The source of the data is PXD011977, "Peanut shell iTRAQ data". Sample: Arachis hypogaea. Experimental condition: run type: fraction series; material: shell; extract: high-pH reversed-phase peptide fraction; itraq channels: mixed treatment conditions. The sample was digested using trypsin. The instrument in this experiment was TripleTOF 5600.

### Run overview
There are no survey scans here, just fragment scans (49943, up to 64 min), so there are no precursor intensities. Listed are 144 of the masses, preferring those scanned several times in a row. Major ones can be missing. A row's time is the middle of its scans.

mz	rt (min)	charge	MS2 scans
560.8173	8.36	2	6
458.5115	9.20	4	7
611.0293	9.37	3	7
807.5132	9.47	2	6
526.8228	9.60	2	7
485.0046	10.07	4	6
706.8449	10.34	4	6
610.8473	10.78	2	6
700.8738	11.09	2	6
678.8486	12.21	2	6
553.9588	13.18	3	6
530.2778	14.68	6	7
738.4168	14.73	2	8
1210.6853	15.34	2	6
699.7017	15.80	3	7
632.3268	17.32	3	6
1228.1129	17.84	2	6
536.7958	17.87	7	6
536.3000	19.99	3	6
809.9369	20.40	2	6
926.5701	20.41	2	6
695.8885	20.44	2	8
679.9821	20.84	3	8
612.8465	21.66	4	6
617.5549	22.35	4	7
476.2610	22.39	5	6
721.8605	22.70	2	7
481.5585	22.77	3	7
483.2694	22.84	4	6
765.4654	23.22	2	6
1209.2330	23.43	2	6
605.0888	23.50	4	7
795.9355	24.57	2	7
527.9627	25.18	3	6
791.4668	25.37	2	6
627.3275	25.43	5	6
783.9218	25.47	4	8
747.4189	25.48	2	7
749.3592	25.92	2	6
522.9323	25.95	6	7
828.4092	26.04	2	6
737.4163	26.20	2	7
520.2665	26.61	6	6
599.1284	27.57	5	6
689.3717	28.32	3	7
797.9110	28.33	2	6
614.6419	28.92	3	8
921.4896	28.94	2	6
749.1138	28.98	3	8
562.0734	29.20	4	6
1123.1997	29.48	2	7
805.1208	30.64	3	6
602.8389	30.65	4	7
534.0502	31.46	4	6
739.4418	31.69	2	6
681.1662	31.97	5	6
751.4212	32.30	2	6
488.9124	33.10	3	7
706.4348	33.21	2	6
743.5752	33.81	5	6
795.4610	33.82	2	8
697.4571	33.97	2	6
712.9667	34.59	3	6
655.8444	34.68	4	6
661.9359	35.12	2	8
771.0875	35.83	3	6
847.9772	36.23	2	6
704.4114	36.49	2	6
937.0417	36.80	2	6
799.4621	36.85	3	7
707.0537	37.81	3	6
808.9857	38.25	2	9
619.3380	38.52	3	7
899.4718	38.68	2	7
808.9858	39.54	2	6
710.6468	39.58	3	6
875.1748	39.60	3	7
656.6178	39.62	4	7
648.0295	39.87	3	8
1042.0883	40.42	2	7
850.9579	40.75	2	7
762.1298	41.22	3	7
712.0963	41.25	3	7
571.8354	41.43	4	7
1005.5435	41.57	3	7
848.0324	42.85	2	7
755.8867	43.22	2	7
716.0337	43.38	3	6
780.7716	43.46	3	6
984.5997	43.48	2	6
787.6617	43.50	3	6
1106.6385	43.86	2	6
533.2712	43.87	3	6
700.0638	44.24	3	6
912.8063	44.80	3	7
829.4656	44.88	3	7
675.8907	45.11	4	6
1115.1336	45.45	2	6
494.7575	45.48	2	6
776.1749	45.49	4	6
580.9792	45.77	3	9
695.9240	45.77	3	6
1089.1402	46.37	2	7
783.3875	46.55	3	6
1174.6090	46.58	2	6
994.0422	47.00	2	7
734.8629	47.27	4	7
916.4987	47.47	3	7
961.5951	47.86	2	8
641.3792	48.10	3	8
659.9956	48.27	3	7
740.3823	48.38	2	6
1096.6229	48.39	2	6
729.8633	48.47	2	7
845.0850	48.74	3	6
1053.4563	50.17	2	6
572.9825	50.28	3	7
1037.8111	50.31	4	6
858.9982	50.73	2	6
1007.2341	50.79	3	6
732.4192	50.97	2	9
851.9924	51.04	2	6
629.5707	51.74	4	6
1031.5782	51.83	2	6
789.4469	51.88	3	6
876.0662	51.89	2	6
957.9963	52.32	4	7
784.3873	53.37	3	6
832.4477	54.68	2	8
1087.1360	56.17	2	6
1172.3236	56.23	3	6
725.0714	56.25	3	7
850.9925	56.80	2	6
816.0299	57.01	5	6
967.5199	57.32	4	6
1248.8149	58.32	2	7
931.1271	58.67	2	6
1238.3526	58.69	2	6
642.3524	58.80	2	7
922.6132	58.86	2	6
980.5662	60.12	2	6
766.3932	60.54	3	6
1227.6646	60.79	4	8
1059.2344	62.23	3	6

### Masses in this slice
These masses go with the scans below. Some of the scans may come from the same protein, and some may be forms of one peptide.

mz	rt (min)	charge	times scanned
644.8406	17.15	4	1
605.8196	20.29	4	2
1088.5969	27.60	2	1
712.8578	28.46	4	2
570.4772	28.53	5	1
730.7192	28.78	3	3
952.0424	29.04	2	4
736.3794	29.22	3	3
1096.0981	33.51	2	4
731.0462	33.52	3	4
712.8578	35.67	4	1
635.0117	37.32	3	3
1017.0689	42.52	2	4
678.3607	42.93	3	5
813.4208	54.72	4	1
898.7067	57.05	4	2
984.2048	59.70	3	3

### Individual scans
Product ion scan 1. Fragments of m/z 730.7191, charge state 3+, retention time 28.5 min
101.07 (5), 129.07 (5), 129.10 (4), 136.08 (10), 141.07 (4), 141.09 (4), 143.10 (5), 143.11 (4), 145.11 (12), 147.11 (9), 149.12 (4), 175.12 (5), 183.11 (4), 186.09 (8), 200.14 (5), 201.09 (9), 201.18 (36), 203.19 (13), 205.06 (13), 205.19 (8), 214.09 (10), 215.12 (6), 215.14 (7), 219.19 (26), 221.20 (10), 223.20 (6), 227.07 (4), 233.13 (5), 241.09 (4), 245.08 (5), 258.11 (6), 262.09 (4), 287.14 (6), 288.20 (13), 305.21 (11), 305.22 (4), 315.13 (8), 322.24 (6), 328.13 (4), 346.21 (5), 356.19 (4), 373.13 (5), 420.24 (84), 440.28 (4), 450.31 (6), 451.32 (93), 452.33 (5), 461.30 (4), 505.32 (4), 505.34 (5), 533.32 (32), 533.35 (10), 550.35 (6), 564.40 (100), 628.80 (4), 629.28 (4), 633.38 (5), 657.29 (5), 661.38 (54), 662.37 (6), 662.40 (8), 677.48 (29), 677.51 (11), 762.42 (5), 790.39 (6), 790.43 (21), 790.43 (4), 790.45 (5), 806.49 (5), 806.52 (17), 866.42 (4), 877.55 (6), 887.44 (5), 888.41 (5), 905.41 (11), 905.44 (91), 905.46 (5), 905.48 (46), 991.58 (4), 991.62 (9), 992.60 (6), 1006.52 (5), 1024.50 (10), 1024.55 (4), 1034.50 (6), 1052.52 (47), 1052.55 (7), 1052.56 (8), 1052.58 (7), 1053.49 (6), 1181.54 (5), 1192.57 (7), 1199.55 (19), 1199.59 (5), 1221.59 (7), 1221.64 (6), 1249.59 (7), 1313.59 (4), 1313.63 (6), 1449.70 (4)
Top hit: [iTRAQ8plex]-DLQEDFM[Oxidation]GGAEIIK[iTRAQ8plex]
Posterior probability: 99%
Assigned peaks: 129.07 = internal-GA, 186.09 = internal-GGA, 201.09 = internal-AE, 205.06 = internal-M[Oxidation]G, 258.11 = internal-QE, 262.09 = internal-M[Oxidation]GG, 305.21 = cleaved tag, 373.13 = internal-QED, 420.24 = b1, 451.32 = y1, 505.34 = a2, 533.32 = b2, 564.40 = y2, 633.38 = a3, 661.38 = b3, 677.48 = y3, 790.43 = b4, 806.52 = y4, 877.55 = y5, 887.44 = b5-H2O, 888.41 = b5-NH3, 905.44 = b5, 991.62 = y7, 1034.50 = b6-H2O, 1052.52 = b6, 1181.54 = b7-H2O, 1192.57 = b8-CH4SO, 1199.55 = b7, 1249.59 = b9-CH4SO, 1313.59 = b9

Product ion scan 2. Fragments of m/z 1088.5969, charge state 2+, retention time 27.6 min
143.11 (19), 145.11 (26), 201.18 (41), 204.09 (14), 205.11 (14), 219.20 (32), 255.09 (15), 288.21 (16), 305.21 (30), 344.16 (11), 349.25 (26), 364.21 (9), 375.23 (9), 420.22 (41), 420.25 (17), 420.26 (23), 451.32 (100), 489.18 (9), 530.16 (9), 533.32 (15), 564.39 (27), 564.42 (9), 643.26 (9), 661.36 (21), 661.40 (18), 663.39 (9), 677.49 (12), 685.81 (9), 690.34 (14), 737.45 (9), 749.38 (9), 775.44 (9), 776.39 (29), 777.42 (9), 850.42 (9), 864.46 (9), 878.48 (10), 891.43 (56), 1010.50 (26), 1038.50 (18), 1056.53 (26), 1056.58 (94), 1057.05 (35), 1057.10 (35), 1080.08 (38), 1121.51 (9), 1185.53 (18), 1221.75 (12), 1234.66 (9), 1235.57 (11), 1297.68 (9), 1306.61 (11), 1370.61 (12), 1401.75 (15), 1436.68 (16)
Top hit: [iTRAQ8plex]-DLQDDFM[Oxidation]GGAEIIK[iTRAQ8plex]
Posterior probability: 99%
Assigned peaks: 305.21 = cleaved tag, 420.25 = b1, 451.32 = y1, 533.32 = b2, 564.39 = y2, 677.49 = y3, 749.38 = y11-H2O(2+), 776.39 = b4, 891.43 = b5, 1010.50 = a6, 1038.50 = b6, 1185.53 = b7, 1306.61 = b10-CH4SO, 1370.61 = b10

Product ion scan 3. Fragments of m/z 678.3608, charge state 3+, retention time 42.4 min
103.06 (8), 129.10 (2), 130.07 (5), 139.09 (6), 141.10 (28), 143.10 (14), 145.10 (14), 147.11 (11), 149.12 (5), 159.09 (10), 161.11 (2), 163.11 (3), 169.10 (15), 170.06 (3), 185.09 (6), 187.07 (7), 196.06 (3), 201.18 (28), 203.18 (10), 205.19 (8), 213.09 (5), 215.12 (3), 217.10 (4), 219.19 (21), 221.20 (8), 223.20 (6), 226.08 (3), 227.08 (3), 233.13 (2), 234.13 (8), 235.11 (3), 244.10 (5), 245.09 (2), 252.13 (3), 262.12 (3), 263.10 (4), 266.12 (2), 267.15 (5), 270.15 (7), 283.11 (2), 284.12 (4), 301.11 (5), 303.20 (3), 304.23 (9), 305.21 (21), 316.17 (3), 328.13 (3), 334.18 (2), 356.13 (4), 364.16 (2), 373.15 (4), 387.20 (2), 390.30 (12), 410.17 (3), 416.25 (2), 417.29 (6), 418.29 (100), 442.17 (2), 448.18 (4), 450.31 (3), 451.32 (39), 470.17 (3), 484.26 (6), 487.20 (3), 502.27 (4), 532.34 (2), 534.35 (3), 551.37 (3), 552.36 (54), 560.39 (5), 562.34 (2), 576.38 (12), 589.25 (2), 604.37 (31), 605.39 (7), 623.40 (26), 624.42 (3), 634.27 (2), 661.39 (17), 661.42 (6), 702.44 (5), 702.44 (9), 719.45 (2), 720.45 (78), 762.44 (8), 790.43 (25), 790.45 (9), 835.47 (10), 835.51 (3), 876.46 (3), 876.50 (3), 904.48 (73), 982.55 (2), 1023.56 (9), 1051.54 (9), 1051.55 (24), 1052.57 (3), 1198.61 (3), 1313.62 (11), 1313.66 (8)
Top hit: [iTRAQ8plex]-LWGENFFDPATK[iTRAQ8plex]
Posterior probability: 99%
Assigned peaks: 141.10 = internal-PA-CO, 159.09 = imm(W), 169.10 = internal-PA, 187.07 = internal-GE, 252.13 = internal-PAT-H2O, 262.12 = internal-NF, 263.10 = internal-FD, 270.15 = internal-PAT, 284.12 = internal-DPA, 301.11 = internal-GEN, 303.20 = y3-H2O(2+), 305.21 = cleaved tag, 373.15 = internal-WGE, 390.30 = a1, 410.17 = internal-FFD, 418.29 = b1, 448.18 = internal-GENF, 451.32 = y1, 534.35 = y2-H2O, 552.36 = y2, 576.38 = a2, 604.37 = b2, 605.39 = y3-H2O, 623.40 = y3, 661.39 = b3, 702.44 = y4-H2O, 720.45 = y4, 762.44 = a4, 790.43 = b4, 835.47 = y5, 904.48 = b5, 982.55 = y6, 1023.56 = a6, 1051.55 = b6, 1198.61 = b7

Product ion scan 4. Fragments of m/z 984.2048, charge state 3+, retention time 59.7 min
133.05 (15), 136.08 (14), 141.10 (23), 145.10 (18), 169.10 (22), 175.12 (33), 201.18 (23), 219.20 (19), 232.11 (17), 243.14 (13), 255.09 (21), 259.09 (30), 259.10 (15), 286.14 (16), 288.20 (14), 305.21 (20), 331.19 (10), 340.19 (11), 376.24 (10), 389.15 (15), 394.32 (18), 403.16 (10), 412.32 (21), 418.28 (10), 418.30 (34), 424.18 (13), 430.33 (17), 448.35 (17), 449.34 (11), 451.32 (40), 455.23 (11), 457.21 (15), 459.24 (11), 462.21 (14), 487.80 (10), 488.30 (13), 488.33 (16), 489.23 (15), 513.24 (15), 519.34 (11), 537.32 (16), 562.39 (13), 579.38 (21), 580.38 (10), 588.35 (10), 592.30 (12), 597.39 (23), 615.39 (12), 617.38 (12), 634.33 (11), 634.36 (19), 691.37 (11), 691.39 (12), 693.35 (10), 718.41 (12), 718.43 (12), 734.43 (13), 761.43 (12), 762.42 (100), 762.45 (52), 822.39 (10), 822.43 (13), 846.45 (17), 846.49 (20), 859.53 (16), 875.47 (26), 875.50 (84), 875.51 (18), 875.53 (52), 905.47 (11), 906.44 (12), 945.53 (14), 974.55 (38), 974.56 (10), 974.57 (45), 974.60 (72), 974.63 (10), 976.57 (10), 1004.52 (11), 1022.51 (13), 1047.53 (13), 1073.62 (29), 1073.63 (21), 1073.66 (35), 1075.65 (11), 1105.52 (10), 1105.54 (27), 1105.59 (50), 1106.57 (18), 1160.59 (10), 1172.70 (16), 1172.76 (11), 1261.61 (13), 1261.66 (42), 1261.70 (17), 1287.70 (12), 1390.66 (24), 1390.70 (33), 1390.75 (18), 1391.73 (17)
Top hit: [iTRAQ8plex]-ITDGALVVVDC[Carbamidomethyl]IEGVC[Carbamidomethyl]VQTETVLR
Posterior probability: 99%
Assigned peaks: 175.12 = y1, 286.14 = internal-EGV, 288.20 = y2, 305.21 = cleaved tag, 389.15 = internal-DC[Carbamidomethyl]I, 403.16 = internal-C[Carbamidomethyl]IE, 418.30 = b1, 488.33 = y4, 519.34 = b2, 634.36 = b3, 691.39 = b4, 718.41 = y6, 734.43 = a5, 762.42 = b5, 846.45 = y7, 875.51 = b6, 945.53 = y8, 974.57 = b7, 1073.66 = b8, 1105.59 = y9, 1172.70 = b9, 1261.66 = y11, 1390.70 = y12

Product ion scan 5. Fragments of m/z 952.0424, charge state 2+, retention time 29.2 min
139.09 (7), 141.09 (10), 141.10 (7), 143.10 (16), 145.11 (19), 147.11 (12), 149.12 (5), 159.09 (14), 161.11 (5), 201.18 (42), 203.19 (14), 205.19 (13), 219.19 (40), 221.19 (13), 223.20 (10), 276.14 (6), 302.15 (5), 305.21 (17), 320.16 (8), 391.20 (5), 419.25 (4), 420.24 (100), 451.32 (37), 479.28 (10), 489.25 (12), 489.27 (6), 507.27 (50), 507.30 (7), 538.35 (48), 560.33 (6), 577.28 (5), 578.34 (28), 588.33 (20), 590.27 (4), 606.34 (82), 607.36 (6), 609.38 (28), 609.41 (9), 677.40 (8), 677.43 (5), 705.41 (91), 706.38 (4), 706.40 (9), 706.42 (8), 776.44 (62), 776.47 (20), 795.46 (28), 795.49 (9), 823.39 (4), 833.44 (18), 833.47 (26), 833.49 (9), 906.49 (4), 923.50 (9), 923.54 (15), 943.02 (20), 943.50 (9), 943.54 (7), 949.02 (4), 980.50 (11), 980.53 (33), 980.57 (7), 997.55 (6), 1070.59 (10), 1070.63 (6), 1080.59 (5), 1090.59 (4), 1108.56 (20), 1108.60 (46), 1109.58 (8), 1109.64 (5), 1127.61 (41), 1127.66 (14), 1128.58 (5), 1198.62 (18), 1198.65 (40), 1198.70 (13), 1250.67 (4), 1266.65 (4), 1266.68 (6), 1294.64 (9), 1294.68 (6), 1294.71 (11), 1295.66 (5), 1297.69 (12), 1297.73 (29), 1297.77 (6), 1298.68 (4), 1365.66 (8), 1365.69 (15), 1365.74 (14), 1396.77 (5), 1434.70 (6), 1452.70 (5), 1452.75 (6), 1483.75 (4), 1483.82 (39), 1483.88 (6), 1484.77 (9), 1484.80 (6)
Top hit: [iTRAQ8plex]-DSVVAGFQWASK[iTRAQ8plex]
Posterior probability: 99%
Assigned peaks: 159.09 = imm(W), 305.21 = cleaved tag, 420.24 = b1, 451.32 = y1, 479.28 = a2, 507.27 = b2, 538.35 = y2, 578.34 = a3, 588.33 = b3-H2O, 606.34 = b3, 609.38 = y3, 705.41 = b4, 776.44 = b5, 795.46 = y4, 833.47 = b6, 906.49 = y5-NH3, 923.54 = y5, 943.02 = precursor-H2O(2+), 943.50 = precursor-NH3(2+), 980.53 = b7, 1070.59 = y6, 1090.59 = b8-H2O, 1108.60 = b8, 1127.61 = y7, 1198.65 = y8, 1266.68 = a9, 1294.68 = b9, 1297.73 = y9, 1365.69 = b10, 1396.77 = y10, 1434.70 = b11-H2O, 1452.75 = b11, 1483.82 = y11

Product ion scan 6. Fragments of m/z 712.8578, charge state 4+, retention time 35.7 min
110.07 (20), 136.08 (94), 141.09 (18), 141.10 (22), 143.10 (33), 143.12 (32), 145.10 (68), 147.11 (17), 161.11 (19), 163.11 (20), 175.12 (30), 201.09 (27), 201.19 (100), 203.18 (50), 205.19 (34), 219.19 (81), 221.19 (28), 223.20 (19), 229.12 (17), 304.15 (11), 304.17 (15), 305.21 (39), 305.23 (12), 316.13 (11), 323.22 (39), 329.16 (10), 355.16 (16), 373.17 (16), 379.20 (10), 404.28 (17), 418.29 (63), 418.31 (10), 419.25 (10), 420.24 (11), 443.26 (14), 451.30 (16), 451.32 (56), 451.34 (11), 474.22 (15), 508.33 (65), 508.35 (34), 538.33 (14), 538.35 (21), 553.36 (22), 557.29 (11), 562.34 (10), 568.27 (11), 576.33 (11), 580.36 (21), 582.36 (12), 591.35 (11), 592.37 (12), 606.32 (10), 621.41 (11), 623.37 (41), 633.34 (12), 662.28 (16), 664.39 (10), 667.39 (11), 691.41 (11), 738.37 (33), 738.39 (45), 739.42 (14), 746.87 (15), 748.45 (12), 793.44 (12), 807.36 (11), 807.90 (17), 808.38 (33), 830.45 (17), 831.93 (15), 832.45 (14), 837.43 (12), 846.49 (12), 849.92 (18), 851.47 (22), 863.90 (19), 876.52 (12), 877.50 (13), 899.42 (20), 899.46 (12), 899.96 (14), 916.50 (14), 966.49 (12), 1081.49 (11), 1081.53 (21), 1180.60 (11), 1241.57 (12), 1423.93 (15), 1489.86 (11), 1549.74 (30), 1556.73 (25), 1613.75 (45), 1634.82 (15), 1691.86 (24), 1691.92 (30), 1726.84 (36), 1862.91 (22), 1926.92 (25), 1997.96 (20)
Top hit: [iTRAQ8plex]-LYM[Oxidation]EARPMEDGLAEAIDDGK[iTRAQ8plex]
Posterior probability: 65%
Next best: [iTRAQ8plex]-LYMEARPM[Oxidation]EDGLAEAIDDGK[iTRAQ8plex] 30%
Localization is not certain.
Assigned peaks for the first candidate: 136.08 = imm(Y), 418.29 = b1, 451.32 = y1, 508.33 = y2, 553.36 = a2, 623.37 = y3, 738.39 = y4, 793.44 = b4-CH4SO, 851.47 = y5, 899.46 = b13(2+), 899.96 = b13(2+) iso1, 1556.73 = b10, 1613.75 = b11, 1726.84 = b12, 1862.91 = b14-CH4SO, 1926.92 = b14, 1997.96 = b15

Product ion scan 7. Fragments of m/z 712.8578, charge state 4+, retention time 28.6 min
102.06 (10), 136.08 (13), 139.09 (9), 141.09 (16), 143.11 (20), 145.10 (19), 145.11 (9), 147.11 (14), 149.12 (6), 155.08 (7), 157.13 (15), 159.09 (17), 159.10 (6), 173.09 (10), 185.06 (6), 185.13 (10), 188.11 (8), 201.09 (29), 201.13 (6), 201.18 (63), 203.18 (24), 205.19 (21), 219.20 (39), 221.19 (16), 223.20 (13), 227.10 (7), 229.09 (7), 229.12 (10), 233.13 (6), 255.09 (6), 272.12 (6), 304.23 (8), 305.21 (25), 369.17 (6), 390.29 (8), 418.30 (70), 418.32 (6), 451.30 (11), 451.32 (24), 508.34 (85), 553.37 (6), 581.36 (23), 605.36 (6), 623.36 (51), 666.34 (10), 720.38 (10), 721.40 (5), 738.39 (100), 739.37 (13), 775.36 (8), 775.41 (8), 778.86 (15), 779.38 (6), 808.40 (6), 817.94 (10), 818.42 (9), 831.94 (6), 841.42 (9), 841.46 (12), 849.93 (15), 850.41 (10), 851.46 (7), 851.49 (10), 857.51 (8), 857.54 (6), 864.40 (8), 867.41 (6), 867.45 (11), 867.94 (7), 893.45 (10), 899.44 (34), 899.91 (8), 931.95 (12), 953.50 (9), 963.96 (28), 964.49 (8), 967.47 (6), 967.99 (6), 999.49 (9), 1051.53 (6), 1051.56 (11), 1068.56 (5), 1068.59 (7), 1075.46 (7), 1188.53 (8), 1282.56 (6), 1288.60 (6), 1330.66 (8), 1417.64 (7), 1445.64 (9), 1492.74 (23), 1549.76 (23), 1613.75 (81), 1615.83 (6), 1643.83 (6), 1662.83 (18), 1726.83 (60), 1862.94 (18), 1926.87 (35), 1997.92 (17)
Top hit: [iTRAQ8plex]-LYMEARPM[Oxidation]EDGLAEAIDDGK[iTRAQ8plex]
Posterior probability: 65%
Next best: [iTRAQ8plex]-LYM[Oxidation]EARPMEDGLAEAIDDGK[iTRAQ8plex] 30%
Localization is not certain.
Assigned peaks for the first candidate: 102.06 = imm(E), 136.08 = imm(Y), 229.12 = internal-ID, 272.12 = internal-AEA, 305.21 = cleaved tag, 418.30 = b1, 451.32 = y1, 508.34 = y2, 553.37 = a2, 581.36 = b2, 605.36 = y3-H2O, 623.36 = y3, 720.38 = y4-H2O, 738.39 = y4, 778.86 = b10(2+), 851.46 = y5, 899.44 = b13(2+), 963.96 = b14(2+), 999.49 = b15(2+), 1051.56 = y7, 1068.59 = b6, 1492.74 = b10-CH4SO, 1549.76 = b11-CH4SO, 1613.75 = b11, 1726.83 = b12

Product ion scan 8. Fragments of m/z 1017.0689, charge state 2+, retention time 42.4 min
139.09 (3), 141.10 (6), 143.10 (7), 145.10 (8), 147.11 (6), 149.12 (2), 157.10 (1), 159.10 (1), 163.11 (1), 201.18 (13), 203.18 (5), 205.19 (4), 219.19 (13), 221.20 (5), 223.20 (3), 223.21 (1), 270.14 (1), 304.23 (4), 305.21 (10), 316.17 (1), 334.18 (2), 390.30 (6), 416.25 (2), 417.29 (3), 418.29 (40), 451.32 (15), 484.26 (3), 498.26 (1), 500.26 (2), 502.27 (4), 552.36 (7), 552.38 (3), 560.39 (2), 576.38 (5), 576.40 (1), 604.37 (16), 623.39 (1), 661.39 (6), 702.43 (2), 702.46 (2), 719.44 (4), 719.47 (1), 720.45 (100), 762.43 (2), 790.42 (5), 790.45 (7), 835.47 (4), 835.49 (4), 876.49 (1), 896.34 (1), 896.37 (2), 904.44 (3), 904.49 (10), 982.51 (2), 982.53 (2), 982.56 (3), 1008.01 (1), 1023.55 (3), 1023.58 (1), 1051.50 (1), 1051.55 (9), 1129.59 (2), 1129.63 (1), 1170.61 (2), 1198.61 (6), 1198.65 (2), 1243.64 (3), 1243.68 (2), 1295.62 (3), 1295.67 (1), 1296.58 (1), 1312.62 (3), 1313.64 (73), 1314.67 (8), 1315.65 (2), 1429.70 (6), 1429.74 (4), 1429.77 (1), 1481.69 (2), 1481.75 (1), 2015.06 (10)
Same neutral mass as scan 3, in a different charge state and at about the same time. The peaks in common include scan 3's b5, b6, b7, y1, y2, y4, y5 and y6.
Top hit: [iTRAQ8plex]-LWGENFFDPATK[iTRAQ8plex]
Posterior probability: 99%
Assigned peaks: 270.14 = internal-PAT, 305.21 = cleaved tag, 390.30 = a1, 418.29 = b1, 451.32 = y1, 552.36 = y2, 576.38 = a2, 604.37 = b2, 661.39 = b3, 702.43 = y4-H2O, 720.45 = y4, 790.45 = b4, 835.49 = y5, 876.49 = a5, 904.49 = b5, 982.56 = y6, 1051.55 = b6, 1129.63 = y7, 1198.61 = b7, 1243.68 = y8, 1295.62 = b8-H2O, 1313.64 = b8, 1429.74 = y10, 1481.75 = b10

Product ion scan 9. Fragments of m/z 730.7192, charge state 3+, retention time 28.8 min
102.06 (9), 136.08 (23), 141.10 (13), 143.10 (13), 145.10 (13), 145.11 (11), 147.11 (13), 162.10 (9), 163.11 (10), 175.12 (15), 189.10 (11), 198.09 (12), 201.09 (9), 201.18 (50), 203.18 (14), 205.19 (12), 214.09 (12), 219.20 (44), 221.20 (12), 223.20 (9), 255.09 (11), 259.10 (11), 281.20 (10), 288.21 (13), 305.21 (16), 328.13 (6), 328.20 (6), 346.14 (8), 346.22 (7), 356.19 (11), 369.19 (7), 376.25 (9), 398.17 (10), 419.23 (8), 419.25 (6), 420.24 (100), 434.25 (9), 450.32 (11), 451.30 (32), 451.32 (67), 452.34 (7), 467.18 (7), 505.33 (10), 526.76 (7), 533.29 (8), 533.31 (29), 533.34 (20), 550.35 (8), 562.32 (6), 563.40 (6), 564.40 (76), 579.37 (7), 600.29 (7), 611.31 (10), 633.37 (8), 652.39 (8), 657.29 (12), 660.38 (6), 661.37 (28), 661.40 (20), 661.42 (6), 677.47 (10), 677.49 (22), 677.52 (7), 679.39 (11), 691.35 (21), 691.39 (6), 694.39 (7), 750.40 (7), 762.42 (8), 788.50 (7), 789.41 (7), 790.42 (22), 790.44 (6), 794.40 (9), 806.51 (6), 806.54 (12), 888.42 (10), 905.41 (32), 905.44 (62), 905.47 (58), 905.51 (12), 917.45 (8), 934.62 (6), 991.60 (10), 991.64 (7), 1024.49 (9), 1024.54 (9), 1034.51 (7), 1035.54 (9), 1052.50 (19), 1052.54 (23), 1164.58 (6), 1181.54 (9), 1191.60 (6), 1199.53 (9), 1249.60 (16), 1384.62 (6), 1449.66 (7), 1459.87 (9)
Same precursor as scan 1 and at about the same time. The peaks in common include that scan's b4, b5, b6, b7, y1, y2, y4 and y7.
Top hit: [iTRAQ8plex]-DLQEDFM[Oxidation]GGAEIIK[iTRAQ8plex]
Posterior probability: 99%
Assigned peaks: 102.06 = imm(E), 305.21 = cleaved tag, 420.24 = b1, 451.32 = y1, 505.33 = a2, 533.31 = b2, 564.40 = y2, 633.37 = a3, 661.37 = b3, 677.49 = y3, 762.42 = a4, 788.50 = y4-H2O, 790.42 = b4, 806.54 = y4, 888.42 = b5-NH3, 905.44 = b5, 991.60 = y7, 1034.51 = b6-H2O, 1052.50 = b6, 1181.54 = b7-H2O, 1199.53 = b7, 1384.62 = b10, 1449.66 = b11-CH4SO

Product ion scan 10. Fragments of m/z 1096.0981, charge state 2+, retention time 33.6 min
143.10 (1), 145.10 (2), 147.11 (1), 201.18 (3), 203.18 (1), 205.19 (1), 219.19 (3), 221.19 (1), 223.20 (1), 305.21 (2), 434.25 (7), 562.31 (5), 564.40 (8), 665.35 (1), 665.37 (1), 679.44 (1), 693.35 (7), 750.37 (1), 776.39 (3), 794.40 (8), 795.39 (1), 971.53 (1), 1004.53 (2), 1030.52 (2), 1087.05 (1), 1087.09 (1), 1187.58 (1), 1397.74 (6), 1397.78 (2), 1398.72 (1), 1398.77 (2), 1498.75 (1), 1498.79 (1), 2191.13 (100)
Top hit: [iTRAQ8plex]-EQMTPLSEYEDK[iTRAQ8plex]L
Posterior probability: 99%
Assigned peaks: 305.21 = cleaved tag, 434.25 = b1, 562.31 = b2, 564.40 = y2, 693.35 = b3, 776.39 = b4-H2O, 794.40 = b4, 971.53 = y5, 1004.53 = b6, 1030.52 = b12(2+), 1087.05 = precursor-H2O(2+), 1397.74 = y9, 1498.79 = y10, 2191.13 = precursor

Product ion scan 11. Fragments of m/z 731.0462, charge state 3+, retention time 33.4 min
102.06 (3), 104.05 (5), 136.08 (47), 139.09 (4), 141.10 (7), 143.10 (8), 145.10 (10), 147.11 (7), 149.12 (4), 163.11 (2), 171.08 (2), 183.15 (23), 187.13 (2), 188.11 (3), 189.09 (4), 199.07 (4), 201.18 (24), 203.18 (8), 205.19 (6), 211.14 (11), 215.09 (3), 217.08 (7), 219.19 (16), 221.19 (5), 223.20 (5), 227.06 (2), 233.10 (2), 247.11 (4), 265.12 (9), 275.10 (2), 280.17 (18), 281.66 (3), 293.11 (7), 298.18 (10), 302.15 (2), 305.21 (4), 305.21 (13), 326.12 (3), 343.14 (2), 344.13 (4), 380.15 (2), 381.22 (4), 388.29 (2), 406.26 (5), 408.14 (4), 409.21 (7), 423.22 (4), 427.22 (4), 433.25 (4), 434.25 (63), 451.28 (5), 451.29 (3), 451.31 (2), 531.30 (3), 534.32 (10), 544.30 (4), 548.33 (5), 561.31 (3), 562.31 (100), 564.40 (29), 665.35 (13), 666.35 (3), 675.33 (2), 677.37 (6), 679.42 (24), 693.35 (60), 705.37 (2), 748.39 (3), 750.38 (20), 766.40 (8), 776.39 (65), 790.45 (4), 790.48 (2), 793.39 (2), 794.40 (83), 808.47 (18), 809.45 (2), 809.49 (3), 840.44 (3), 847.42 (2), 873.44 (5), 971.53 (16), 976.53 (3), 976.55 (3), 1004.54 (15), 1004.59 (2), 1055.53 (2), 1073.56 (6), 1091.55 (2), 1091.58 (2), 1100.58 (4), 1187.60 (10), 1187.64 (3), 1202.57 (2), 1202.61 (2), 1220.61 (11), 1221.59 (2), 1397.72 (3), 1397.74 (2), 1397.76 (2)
Same neutral mass as scan 10, at another charge and at about the same time. The peaks in common include scan 10's b1, b2, b3, b4, b6, y2, y5 and y9.
Top hit: [iTRAQ8plex]-EQMTPLSEYEDK[iTRAQ8plex]L
Posterior probability: 99%
Assigned peaks: 102.06 = imm(E), 104.05 = imm(M), 136.08 = imm(Y), 183.15 = internal-PL-CO, 189.09 = internal-SE-CO, 199.07 = internal-SE-H2O, 211.14 = internal-PL, 215.09 = internal-MT-H2O, 217.08 = internal-SE, 233.10 = internal-MT, 280.17 = internal-PLS-H2O, 298.18 = internal-PLS, 305.21 = cleaved tag, 406.26 = a1, 408.14 = internal-YED, 434.25 = b1, 534.32 = a2, 544.30 = b2-H2O, 548.33 = internal-DK[iTRAQ8plex], 562.31 = b2, 564.40 = y2, 665.35 = a3, 675.33 = b3-H2O, 677.37 = internal-EDK[iTRAQ8plex], 679.42 = y3, 693.35 = b3, 766.40 = a4, 776.39 = b4-H2O, 794.40 = b4, 808.47 = y4, 873.44 = b5-H2O, 971.53 = y5, 1004.54 = b6, 1073.56 = b7-H2O, 1100.58 = y6, 1187.60 = y7, 1202.61 = b8-H2O, 1220.61 = b8, 1397.74 = y9

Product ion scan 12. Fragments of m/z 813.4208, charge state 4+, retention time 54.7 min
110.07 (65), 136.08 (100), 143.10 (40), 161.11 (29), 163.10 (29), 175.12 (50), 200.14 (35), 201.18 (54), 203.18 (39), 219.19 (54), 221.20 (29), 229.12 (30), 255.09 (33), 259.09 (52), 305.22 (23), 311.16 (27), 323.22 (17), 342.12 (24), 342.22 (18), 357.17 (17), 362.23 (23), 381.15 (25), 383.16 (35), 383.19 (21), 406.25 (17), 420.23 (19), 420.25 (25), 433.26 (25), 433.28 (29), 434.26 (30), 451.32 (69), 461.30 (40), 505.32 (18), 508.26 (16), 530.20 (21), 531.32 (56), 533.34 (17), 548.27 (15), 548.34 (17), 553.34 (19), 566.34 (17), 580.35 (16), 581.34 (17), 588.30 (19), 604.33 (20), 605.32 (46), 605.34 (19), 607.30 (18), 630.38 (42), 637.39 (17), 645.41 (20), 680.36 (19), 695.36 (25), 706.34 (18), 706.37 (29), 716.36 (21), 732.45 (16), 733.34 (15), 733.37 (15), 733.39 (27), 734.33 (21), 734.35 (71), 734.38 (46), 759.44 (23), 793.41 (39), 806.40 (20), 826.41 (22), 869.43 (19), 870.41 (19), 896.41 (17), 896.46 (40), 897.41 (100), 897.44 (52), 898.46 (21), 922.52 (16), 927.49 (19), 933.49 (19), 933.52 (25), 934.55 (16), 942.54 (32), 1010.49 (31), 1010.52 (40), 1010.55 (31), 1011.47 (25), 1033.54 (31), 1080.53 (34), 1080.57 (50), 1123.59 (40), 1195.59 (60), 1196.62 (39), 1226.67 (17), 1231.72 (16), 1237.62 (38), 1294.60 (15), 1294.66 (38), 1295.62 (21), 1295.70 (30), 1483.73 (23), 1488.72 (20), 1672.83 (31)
Top hit: [iTRAQ8plex]-QGN[Deamidated]EYLINLIDSPGHVDFSSEVTAALR
Posterior probability: 85%
Next best: [iTRAQ8plex]-Q[Deamidated]GNEYLINLIDSPGHVDFSSEVTAALR 10%
Localization is not certain.
Assigned peaks for the first candidate: 110.07 = imm(H), 136.08 = imm(Y), 175.12 = y1, 342.22 = y3-NH3, 433.26 = b1, 531.32 = y5, 588.30 = b3-NH3, 605.32 = b3, 716.36 = y13(2+), 734.35 = b4, 759.44 = y7, 793.41 = y15(2+), 869.43 = a5, 897.41 = b5, 933.49 = y9, 1010.52 = b6, 1080.57 = y10, 1123.59 = b7, 1195.59 = y11, 1237.62 = b8, 1294.66 = y12, 1488.72 = y14, 1672.83 = y16

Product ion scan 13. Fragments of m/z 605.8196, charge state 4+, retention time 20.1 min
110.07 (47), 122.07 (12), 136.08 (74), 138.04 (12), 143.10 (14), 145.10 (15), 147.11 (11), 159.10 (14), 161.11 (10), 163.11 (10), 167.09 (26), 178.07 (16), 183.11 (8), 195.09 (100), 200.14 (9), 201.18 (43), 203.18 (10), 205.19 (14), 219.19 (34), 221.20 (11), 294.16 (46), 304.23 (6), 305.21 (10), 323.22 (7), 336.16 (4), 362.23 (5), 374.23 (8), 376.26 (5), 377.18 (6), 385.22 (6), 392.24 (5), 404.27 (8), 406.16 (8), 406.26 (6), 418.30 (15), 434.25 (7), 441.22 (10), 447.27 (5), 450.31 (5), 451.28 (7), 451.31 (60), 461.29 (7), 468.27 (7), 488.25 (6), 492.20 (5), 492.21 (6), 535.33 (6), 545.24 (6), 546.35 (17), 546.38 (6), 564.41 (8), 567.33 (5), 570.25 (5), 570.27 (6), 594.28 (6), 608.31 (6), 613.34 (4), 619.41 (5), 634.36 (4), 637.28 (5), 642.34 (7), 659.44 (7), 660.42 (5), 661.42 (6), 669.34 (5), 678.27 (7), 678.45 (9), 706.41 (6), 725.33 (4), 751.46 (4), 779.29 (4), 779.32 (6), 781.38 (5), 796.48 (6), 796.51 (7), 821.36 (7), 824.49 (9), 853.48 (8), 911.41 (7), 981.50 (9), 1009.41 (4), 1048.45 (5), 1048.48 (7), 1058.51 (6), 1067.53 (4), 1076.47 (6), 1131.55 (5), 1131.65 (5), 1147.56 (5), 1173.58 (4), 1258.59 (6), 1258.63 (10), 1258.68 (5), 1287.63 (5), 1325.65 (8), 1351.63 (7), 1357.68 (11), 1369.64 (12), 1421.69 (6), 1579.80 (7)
Top hit: GHVFEEMQRPGTPLYNIK[iTRAQ8plex]
Posterior probability: 99%
Assigned peaks: 110.07 = imm(H), 136.08 = imm(Y), 167.09 = a2, 195.09 = b2, 294.16 = b3, 305.21 = cleaved tag, 406.16 = internal-FEE, 441.22 = b4, 451.31 = y1, 488.25 = internal-PLYN, 564.41 = y2, 570.27 = b5, 661.42 = y3-NH3, 678.45 = y3, 725.33 = b13-NH3(2+), 781.38 = b14-H2O(2+), 824.49 = y4-NH3, 1351.63 = b12-H2O, 1369.64 = b12, 1579.80 = b14

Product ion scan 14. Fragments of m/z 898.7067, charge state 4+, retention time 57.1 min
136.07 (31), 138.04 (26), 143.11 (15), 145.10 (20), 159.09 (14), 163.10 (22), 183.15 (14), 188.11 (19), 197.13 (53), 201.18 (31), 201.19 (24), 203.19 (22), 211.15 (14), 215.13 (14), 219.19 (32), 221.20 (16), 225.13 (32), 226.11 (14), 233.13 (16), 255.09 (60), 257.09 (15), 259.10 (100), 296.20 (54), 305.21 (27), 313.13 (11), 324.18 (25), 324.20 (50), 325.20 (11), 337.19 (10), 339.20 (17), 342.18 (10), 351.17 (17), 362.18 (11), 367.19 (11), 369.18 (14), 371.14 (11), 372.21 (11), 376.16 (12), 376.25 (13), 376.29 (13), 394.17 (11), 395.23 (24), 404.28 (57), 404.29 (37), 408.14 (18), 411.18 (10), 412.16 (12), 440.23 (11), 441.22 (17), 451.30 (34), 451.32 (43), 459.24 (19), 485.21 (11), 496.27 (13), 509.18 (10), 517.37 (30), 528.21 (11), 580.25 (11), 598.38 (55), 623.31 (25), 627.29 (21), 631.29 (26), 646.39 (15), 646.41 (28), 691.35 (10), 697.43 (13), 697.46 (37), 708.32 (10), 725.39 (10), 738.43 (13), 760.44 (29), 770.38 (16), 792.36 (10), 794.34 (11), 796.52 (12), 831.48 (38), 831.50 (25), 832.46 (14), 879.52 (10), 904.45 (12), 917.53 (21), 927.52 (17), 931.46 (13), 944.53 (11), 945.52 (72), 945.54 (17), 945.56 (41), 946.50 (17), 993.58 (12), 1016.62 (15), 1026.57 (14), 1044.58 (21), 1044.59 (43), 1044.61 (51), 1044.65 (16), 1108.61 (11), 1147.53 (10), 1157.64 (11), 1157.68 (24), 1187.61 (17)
Top hit: [iTRAQ8plex]-VIENANVIMATYEDPLLGDC[Carbamidomethyl]QVYPEK[iTRAQ8plex] at M+2
Posterior probability: 70%
Next best: [iTRAQ8plex]-VIENANVIMATYEDPLLGDC[Carbamidomethyl]Q[Deamidated]VYPEK[iTRAQ8plex] at M+1 10%; none of these 20%
The 1 Da shift has two readings: isotope or deamidation.
Assigned peaks for the first candidate: 136.07 = imm(Y), 376.29 = a1, 404.28 = b1, 451.32 = y1, 517.37 = b2, 646.41 = b3, 691.35 = y9-H2O(2+), 760.44 = b4, 831.48 = b5, 927.52 = b6-H2O, 945.54 = b6, 1044.61 = b7, 1157.68 = b8

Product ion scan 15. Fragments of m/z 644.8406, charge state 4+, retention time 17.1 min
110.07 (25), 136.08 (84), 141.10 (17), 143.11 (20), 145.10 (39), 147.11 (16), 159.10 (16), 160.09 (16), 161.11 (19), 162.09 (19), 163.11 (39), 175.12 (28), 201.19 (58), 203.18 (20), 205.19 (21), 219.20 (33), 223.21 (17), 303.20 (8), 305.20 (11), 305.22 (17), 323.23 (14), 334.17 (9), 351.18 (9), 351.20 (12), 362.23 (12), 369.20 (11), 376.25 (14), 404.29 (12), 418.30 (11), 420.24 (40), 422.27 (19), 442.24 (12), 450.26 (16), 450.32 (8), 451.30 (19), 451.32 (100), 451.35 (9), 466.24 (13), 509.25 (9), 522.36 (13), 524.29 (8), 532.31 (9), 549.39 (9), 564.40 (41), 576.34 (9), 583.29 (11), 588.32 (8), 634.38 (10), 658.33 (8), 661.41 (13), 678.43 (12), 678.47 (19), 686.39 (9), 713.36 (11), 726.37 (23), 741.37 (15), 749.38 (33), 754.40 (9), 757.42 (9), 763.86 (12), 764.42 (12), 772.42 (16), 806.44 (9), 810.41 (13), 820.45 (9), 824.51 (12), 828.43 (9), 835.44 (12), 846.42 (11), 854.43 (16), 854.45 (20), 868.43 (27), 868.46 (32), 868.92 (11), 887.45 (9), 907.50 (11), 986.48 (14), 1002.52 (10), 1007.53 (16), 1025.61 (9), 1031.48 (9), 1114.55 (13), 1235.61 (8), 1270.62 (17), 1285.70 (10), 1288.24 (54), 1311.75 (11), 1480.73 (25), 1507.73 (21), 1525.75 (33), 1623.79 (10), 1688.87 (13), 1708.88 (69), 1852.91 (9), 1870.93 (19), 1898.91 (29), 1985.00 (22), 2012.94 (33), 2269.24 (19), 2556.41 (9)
Relative to scan 13, the neutral mass is about 156.08 Da heavier. Shared peaks include that scan's y1, y2 and y3. Shifted by that mass: that scan's b5 to 726.37 (b6 here), b12 to 1525.75 (b13 here).
Top hit: RGHVFEEMQRPGTPLYNIK[iTRAQ8plex]
Posterior probability: 99%
Assigned peaks: 110.07 = imm(H), 136.08 = imm(Y), 334.17 = b3-NH3, 351.18 = b3, 450.26 = b4, 451.32 = y1, 509.25 = b13(3+), 564.40 = y2, 661.41 = y3-NH3, 678.43 = y3, 726.37 = b6, 868.43 = b15(2+), 1270.62 = b10, 1507.73 = b13-H2O, 1525.75 = b13, 1870.93 = a16, 1898.91 = b16, 2012.94 = b17

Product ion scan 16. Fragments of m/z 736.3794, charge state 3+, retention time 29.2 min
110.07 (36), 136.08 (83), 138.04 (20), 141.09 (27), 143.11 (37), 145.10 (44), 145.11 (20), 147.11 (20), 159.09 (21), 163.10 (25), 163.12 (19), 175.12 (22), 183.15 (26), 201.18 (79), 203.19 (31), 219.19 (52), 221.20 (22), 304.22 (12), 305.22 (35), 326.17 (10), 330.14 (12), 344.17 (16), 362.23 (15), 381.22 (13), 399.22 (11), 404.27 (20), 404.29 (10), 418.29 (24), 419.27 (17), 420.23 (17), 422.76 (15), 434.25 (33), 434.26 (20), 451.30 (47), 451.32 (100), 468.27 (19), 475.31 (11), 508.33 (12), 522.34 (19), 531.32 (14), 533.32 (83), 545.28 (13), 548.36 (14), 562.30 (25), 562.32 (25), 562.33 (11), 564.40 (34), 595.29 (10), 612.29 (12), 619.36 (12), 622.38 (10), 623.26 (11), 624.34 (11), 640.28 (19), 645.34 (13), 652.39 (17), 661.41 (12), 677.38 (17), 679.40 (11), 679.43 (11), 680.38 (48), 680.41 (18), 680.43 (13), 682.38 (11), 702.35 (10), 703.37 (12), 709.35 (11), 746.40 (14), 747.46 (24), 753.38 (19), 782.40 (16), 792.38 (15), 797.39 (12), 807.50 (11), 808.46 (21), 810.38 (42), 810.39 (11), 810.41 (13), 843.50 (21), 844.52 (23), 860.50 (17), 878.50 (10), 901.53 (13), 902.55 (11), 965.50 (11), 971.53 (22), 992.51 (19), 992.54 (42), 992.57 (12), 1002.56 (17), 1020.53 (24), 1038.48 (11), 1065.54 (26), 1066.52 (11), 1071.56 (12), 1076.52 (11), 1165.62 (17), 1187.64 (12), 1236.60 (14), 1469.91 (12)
Compared with scan 10, the neutral mass is about 15.93 Da heavier. Shared peaks include scan 10's b1, b2, y2 and y5.
Top hit: [iTRAQ8plex]-EQM[Oxidation]TPLSEYEDK[iTRAQ8plex]L
Posterior probability: 99%
Assigned peaks: 136.08 = imm(Y), 434.25 = b1, 545.28 = b2-NH3, 562.32 = b2, 564.40 = y2, 661.41 = y3-H2O, 679.43 = y3, 709.35 = b3, 746.40 = b4-CH4SO, 792.38 = b4-H2O, 808.46 = y4, 810.39 = b4, 971.53 = y5, 992.54 = a6, 1020.53 = b6, 1236.60 = b8

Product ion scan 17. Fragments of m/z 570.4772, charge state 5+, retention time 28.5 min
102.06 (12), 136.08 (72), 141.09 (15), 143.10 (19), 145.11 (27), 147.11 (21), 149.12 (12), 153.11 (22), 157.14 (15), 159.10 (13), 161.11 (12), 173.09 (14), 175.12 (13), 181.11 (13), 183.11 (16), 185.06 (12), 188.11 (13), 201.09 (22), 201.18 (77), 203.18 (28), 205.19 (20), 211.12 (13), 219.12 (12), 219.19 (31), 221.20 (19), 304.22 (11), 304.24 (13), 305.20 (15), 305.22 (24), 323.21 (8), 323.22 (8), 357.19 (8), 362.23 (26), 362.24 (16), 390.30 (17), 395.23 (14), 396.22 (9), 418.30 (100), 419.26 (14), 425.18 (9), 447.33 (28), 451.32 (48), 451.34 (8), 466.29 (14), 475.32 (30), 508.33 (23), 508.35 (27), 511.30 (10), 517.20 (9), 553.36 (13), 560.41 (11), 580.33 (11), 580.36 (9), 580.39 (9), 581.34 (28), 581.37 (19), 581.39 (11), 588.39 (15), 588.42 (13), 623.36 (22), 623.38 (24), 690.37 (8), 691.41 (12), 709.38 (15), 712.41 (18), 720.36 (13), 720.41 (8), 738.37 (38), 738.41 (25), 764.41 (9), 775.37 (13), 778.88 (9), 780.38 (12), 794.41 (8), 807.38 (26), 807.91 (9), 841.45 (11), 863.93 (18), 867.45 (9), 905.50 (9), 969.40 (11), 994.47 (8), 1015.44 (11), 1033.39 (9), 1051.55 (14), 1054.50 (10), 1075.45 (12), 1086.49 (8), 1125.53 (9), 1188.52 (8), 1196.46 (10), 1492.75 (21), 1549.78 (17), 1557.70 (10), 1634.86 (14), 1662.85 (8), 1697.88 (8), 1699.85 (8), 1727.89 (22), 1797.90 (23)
Top hit: [iTRAQ8plex]-LYMEARPM[Oxidation]EDGLAEAIDDGK[iTRAQ8plex]
Posterior probability: 98%
Assigned peaks: 102.06 = imm(E), 136.08 = imm(Y), 305.22 = cleaved tag, 357.19 = internal-EAR, 390.30 = a1, 418.30 = b1, 451.32 = y1, 508.35 = y2, 553.36 = a2, 581.37 = b2, 623.36 = y3, 712.41 = b3, 738.41 = y4, 778.88 = b10(2+), 807.38 = b11(2+), 841.45 = b4, 863.93 = b12(2+), 905.50 = y6-NH3, 1051.55 = y7, 1125.53 = y18-H2O(2+), 1492.75 = b10-CH4SO, 1549.78 = b11-CH4SO, 1662.85 = b12-CH4SO, 1797.90 = b13

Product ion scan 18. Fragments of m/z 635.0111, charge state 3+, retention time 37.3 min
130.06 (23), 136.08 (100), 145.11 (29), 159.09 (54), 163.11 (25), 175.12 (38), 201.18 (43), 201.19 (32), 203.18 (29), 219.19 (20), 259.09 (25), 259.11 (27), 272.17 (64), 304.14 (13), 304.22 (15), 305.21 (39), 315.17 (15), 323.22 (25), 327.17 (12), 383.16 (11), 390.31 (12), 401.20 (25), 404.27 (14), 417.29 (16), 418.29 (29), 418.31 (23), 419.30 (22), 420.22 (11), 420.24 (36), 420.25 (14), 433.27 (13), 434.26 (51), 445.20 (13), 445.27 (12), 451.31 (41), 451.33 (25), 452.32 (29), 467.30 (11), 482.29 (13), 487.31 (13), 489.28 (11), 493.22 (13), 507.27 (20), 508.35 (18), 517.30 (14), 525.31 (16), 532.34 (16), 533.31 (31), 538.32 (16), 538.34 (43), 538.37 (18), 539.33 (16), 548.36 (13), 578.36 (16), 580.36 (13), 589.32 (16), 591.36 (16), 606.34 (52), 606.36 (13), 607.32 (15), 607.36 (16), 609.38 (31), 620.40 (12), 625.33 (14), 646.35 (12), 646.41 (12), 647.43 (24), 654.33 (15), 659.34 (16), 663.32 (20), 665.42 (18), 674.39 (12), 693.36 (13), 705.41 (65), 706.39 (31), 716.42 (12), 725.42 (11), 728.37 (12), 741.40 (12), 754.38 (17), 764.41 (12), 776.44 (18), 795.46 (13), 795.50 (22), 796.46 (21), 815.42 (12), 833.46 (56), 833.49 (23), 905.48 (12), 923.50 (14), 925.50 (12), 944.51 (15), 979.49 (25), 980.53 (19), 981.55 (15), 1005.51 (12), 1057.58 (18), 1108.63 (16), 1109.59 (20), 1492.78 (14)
Same neutral mass as scan 5, in a different charge state, but 8 min later. Shared peaks include that scan's b4, b5, b6, b7, y1, y2, y3 and y4.
Top hit: [iTRAQ8plex]-DSVVAGFQWASK[iTRAQ8plex]
Posterior probability: 99%
Assigned peaks: 159.09 = imm(W), 420.24 = b1, 451.31 = y1, 507.27 = b2, 538.34 = y2, 606.34 = b3, 609.38 = y3, 705.41 = b4, 776.44 = b5, 795.46 = y4, 833.46 = b6, 980.53 = b7, 1109.59 = y7-H2O

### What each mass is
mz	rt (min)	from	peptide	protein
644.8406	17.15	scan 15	RGHVFEEMQRPGTPLYNIK[iTRAQ8plex]	Tr-type G domain-containing protein (A0A444Y212)
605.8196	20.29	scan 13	GHVFEEMQRPGTPLYNIK[iTRAQ8plex]	Tr-type G domain-containing protein (A0A444Y212)
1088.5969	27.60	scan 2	[iTRAQ8plex]-DLQDDFM[Oxidation]GGAEIIK[iTRAQ8plex]	a variant or close relative of Tr-type G domain-containing protein (A0A444Y212)
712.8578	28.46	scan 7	[iTRAQ8plex]-LYMEARPM[Oxidation]EDGLAEAIDDGK[iTRAQ8plex] (site uncertain)	Tr-type G domain-containing protein (A0A444Y212)
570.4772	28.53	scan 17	[iTRAQ8plex]-LYMEARPM[Oxidation]EDGLAEAIDDGK[iTRAQ8plex]	Tr-type G domain-containing protein (A0A444Y212)
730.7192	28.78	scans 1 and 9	[iTRAQ8plex]-DLQEDFM[Oxidation]GGAEIIK[iTRAQ8plex]	Tr-type G domain-containing protein (A0A444Y212)
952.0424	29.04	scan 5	[iTRAQ8plex]-DSVVAGFQWASK[iTRAQ8plex]	Tr-type G domain-containing protein (A0A444Y212)
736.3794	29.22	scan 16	[iTRAQ8plex]-EQM[Oxidation]TPLSEYEDK[iTRAQ8plex]L	Tr-type G domain-containing protein (A0A444Y212)
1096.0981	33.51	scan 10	[iTRAQ8plex]-EQMTPLSEYEDK[iTRAQ8plex]L	Tr-type G domain-containing protein (A0A444Y212)
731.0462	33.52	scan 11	[iTRAQ8plex]-EQMTPLSEYEDK[iTRAQ8plex]L	Tr-type G domain-containing protein (A0A444Y212)
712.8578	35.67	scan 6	[iTRAQ8plex]-LYM[Oxidation]EARPMEDGLAEAIDDGK[iTRAQ8plex] (site uncertain)	Tr-type G domain-containing protein (A0A444Y212)
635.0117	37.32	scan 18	[iTRAQ8plex]-DSVVAGFQWASK[iTRAQ8plex]	Tr-type G domain-containing protein (A0A444Y212)
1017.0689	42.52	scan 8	[iTRAQ8plex]-LWGENFFDPATK[iTRAQ8plex]	Tr-type G domain-containing protein (A0A444Y212)
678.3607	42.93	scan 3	[iTRAQ8plex]-LWGENFFDPATK[iTRAQ8plex]	Tr-type G domain-containing protein (A0A444Y212)
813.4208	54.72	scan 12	[iTRAQ8plex]-QGN[Deamidated]EYLINLIDSPGHVDFSSEVTAALR (site uncertain)	Tr-type G domain-containing protein (A0A444Y212)
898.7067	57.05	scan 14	[iTRAQ8plex]-VIENANVIMATYEDPLLGDC[Carbamidomethyl]QVYPEK[iTRAQ8plex] at M+2 (uncertain)	Tr-type G domain-containing protein (A0A444Y212), if the peptide is right
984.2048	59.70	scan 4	[iTRAQ8plex]-ITDGALVVVDC[Carbamidomethyl]IEGVC[Carbamidomethyl]VQTETVLR	Tr-type G domain-containing protein (A0A444Y212)

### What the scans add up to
- Scans 1, 2, 3, 4, 5, 6, 7, 8, 9, 10, 11, 12, 13, 15, 16, 17 and 18: 10 peptides of Tr-type G domain-containing protein (Ahy_B08g091358, A0A444Y212) or of its close relatives. Scan 14 may belong here too.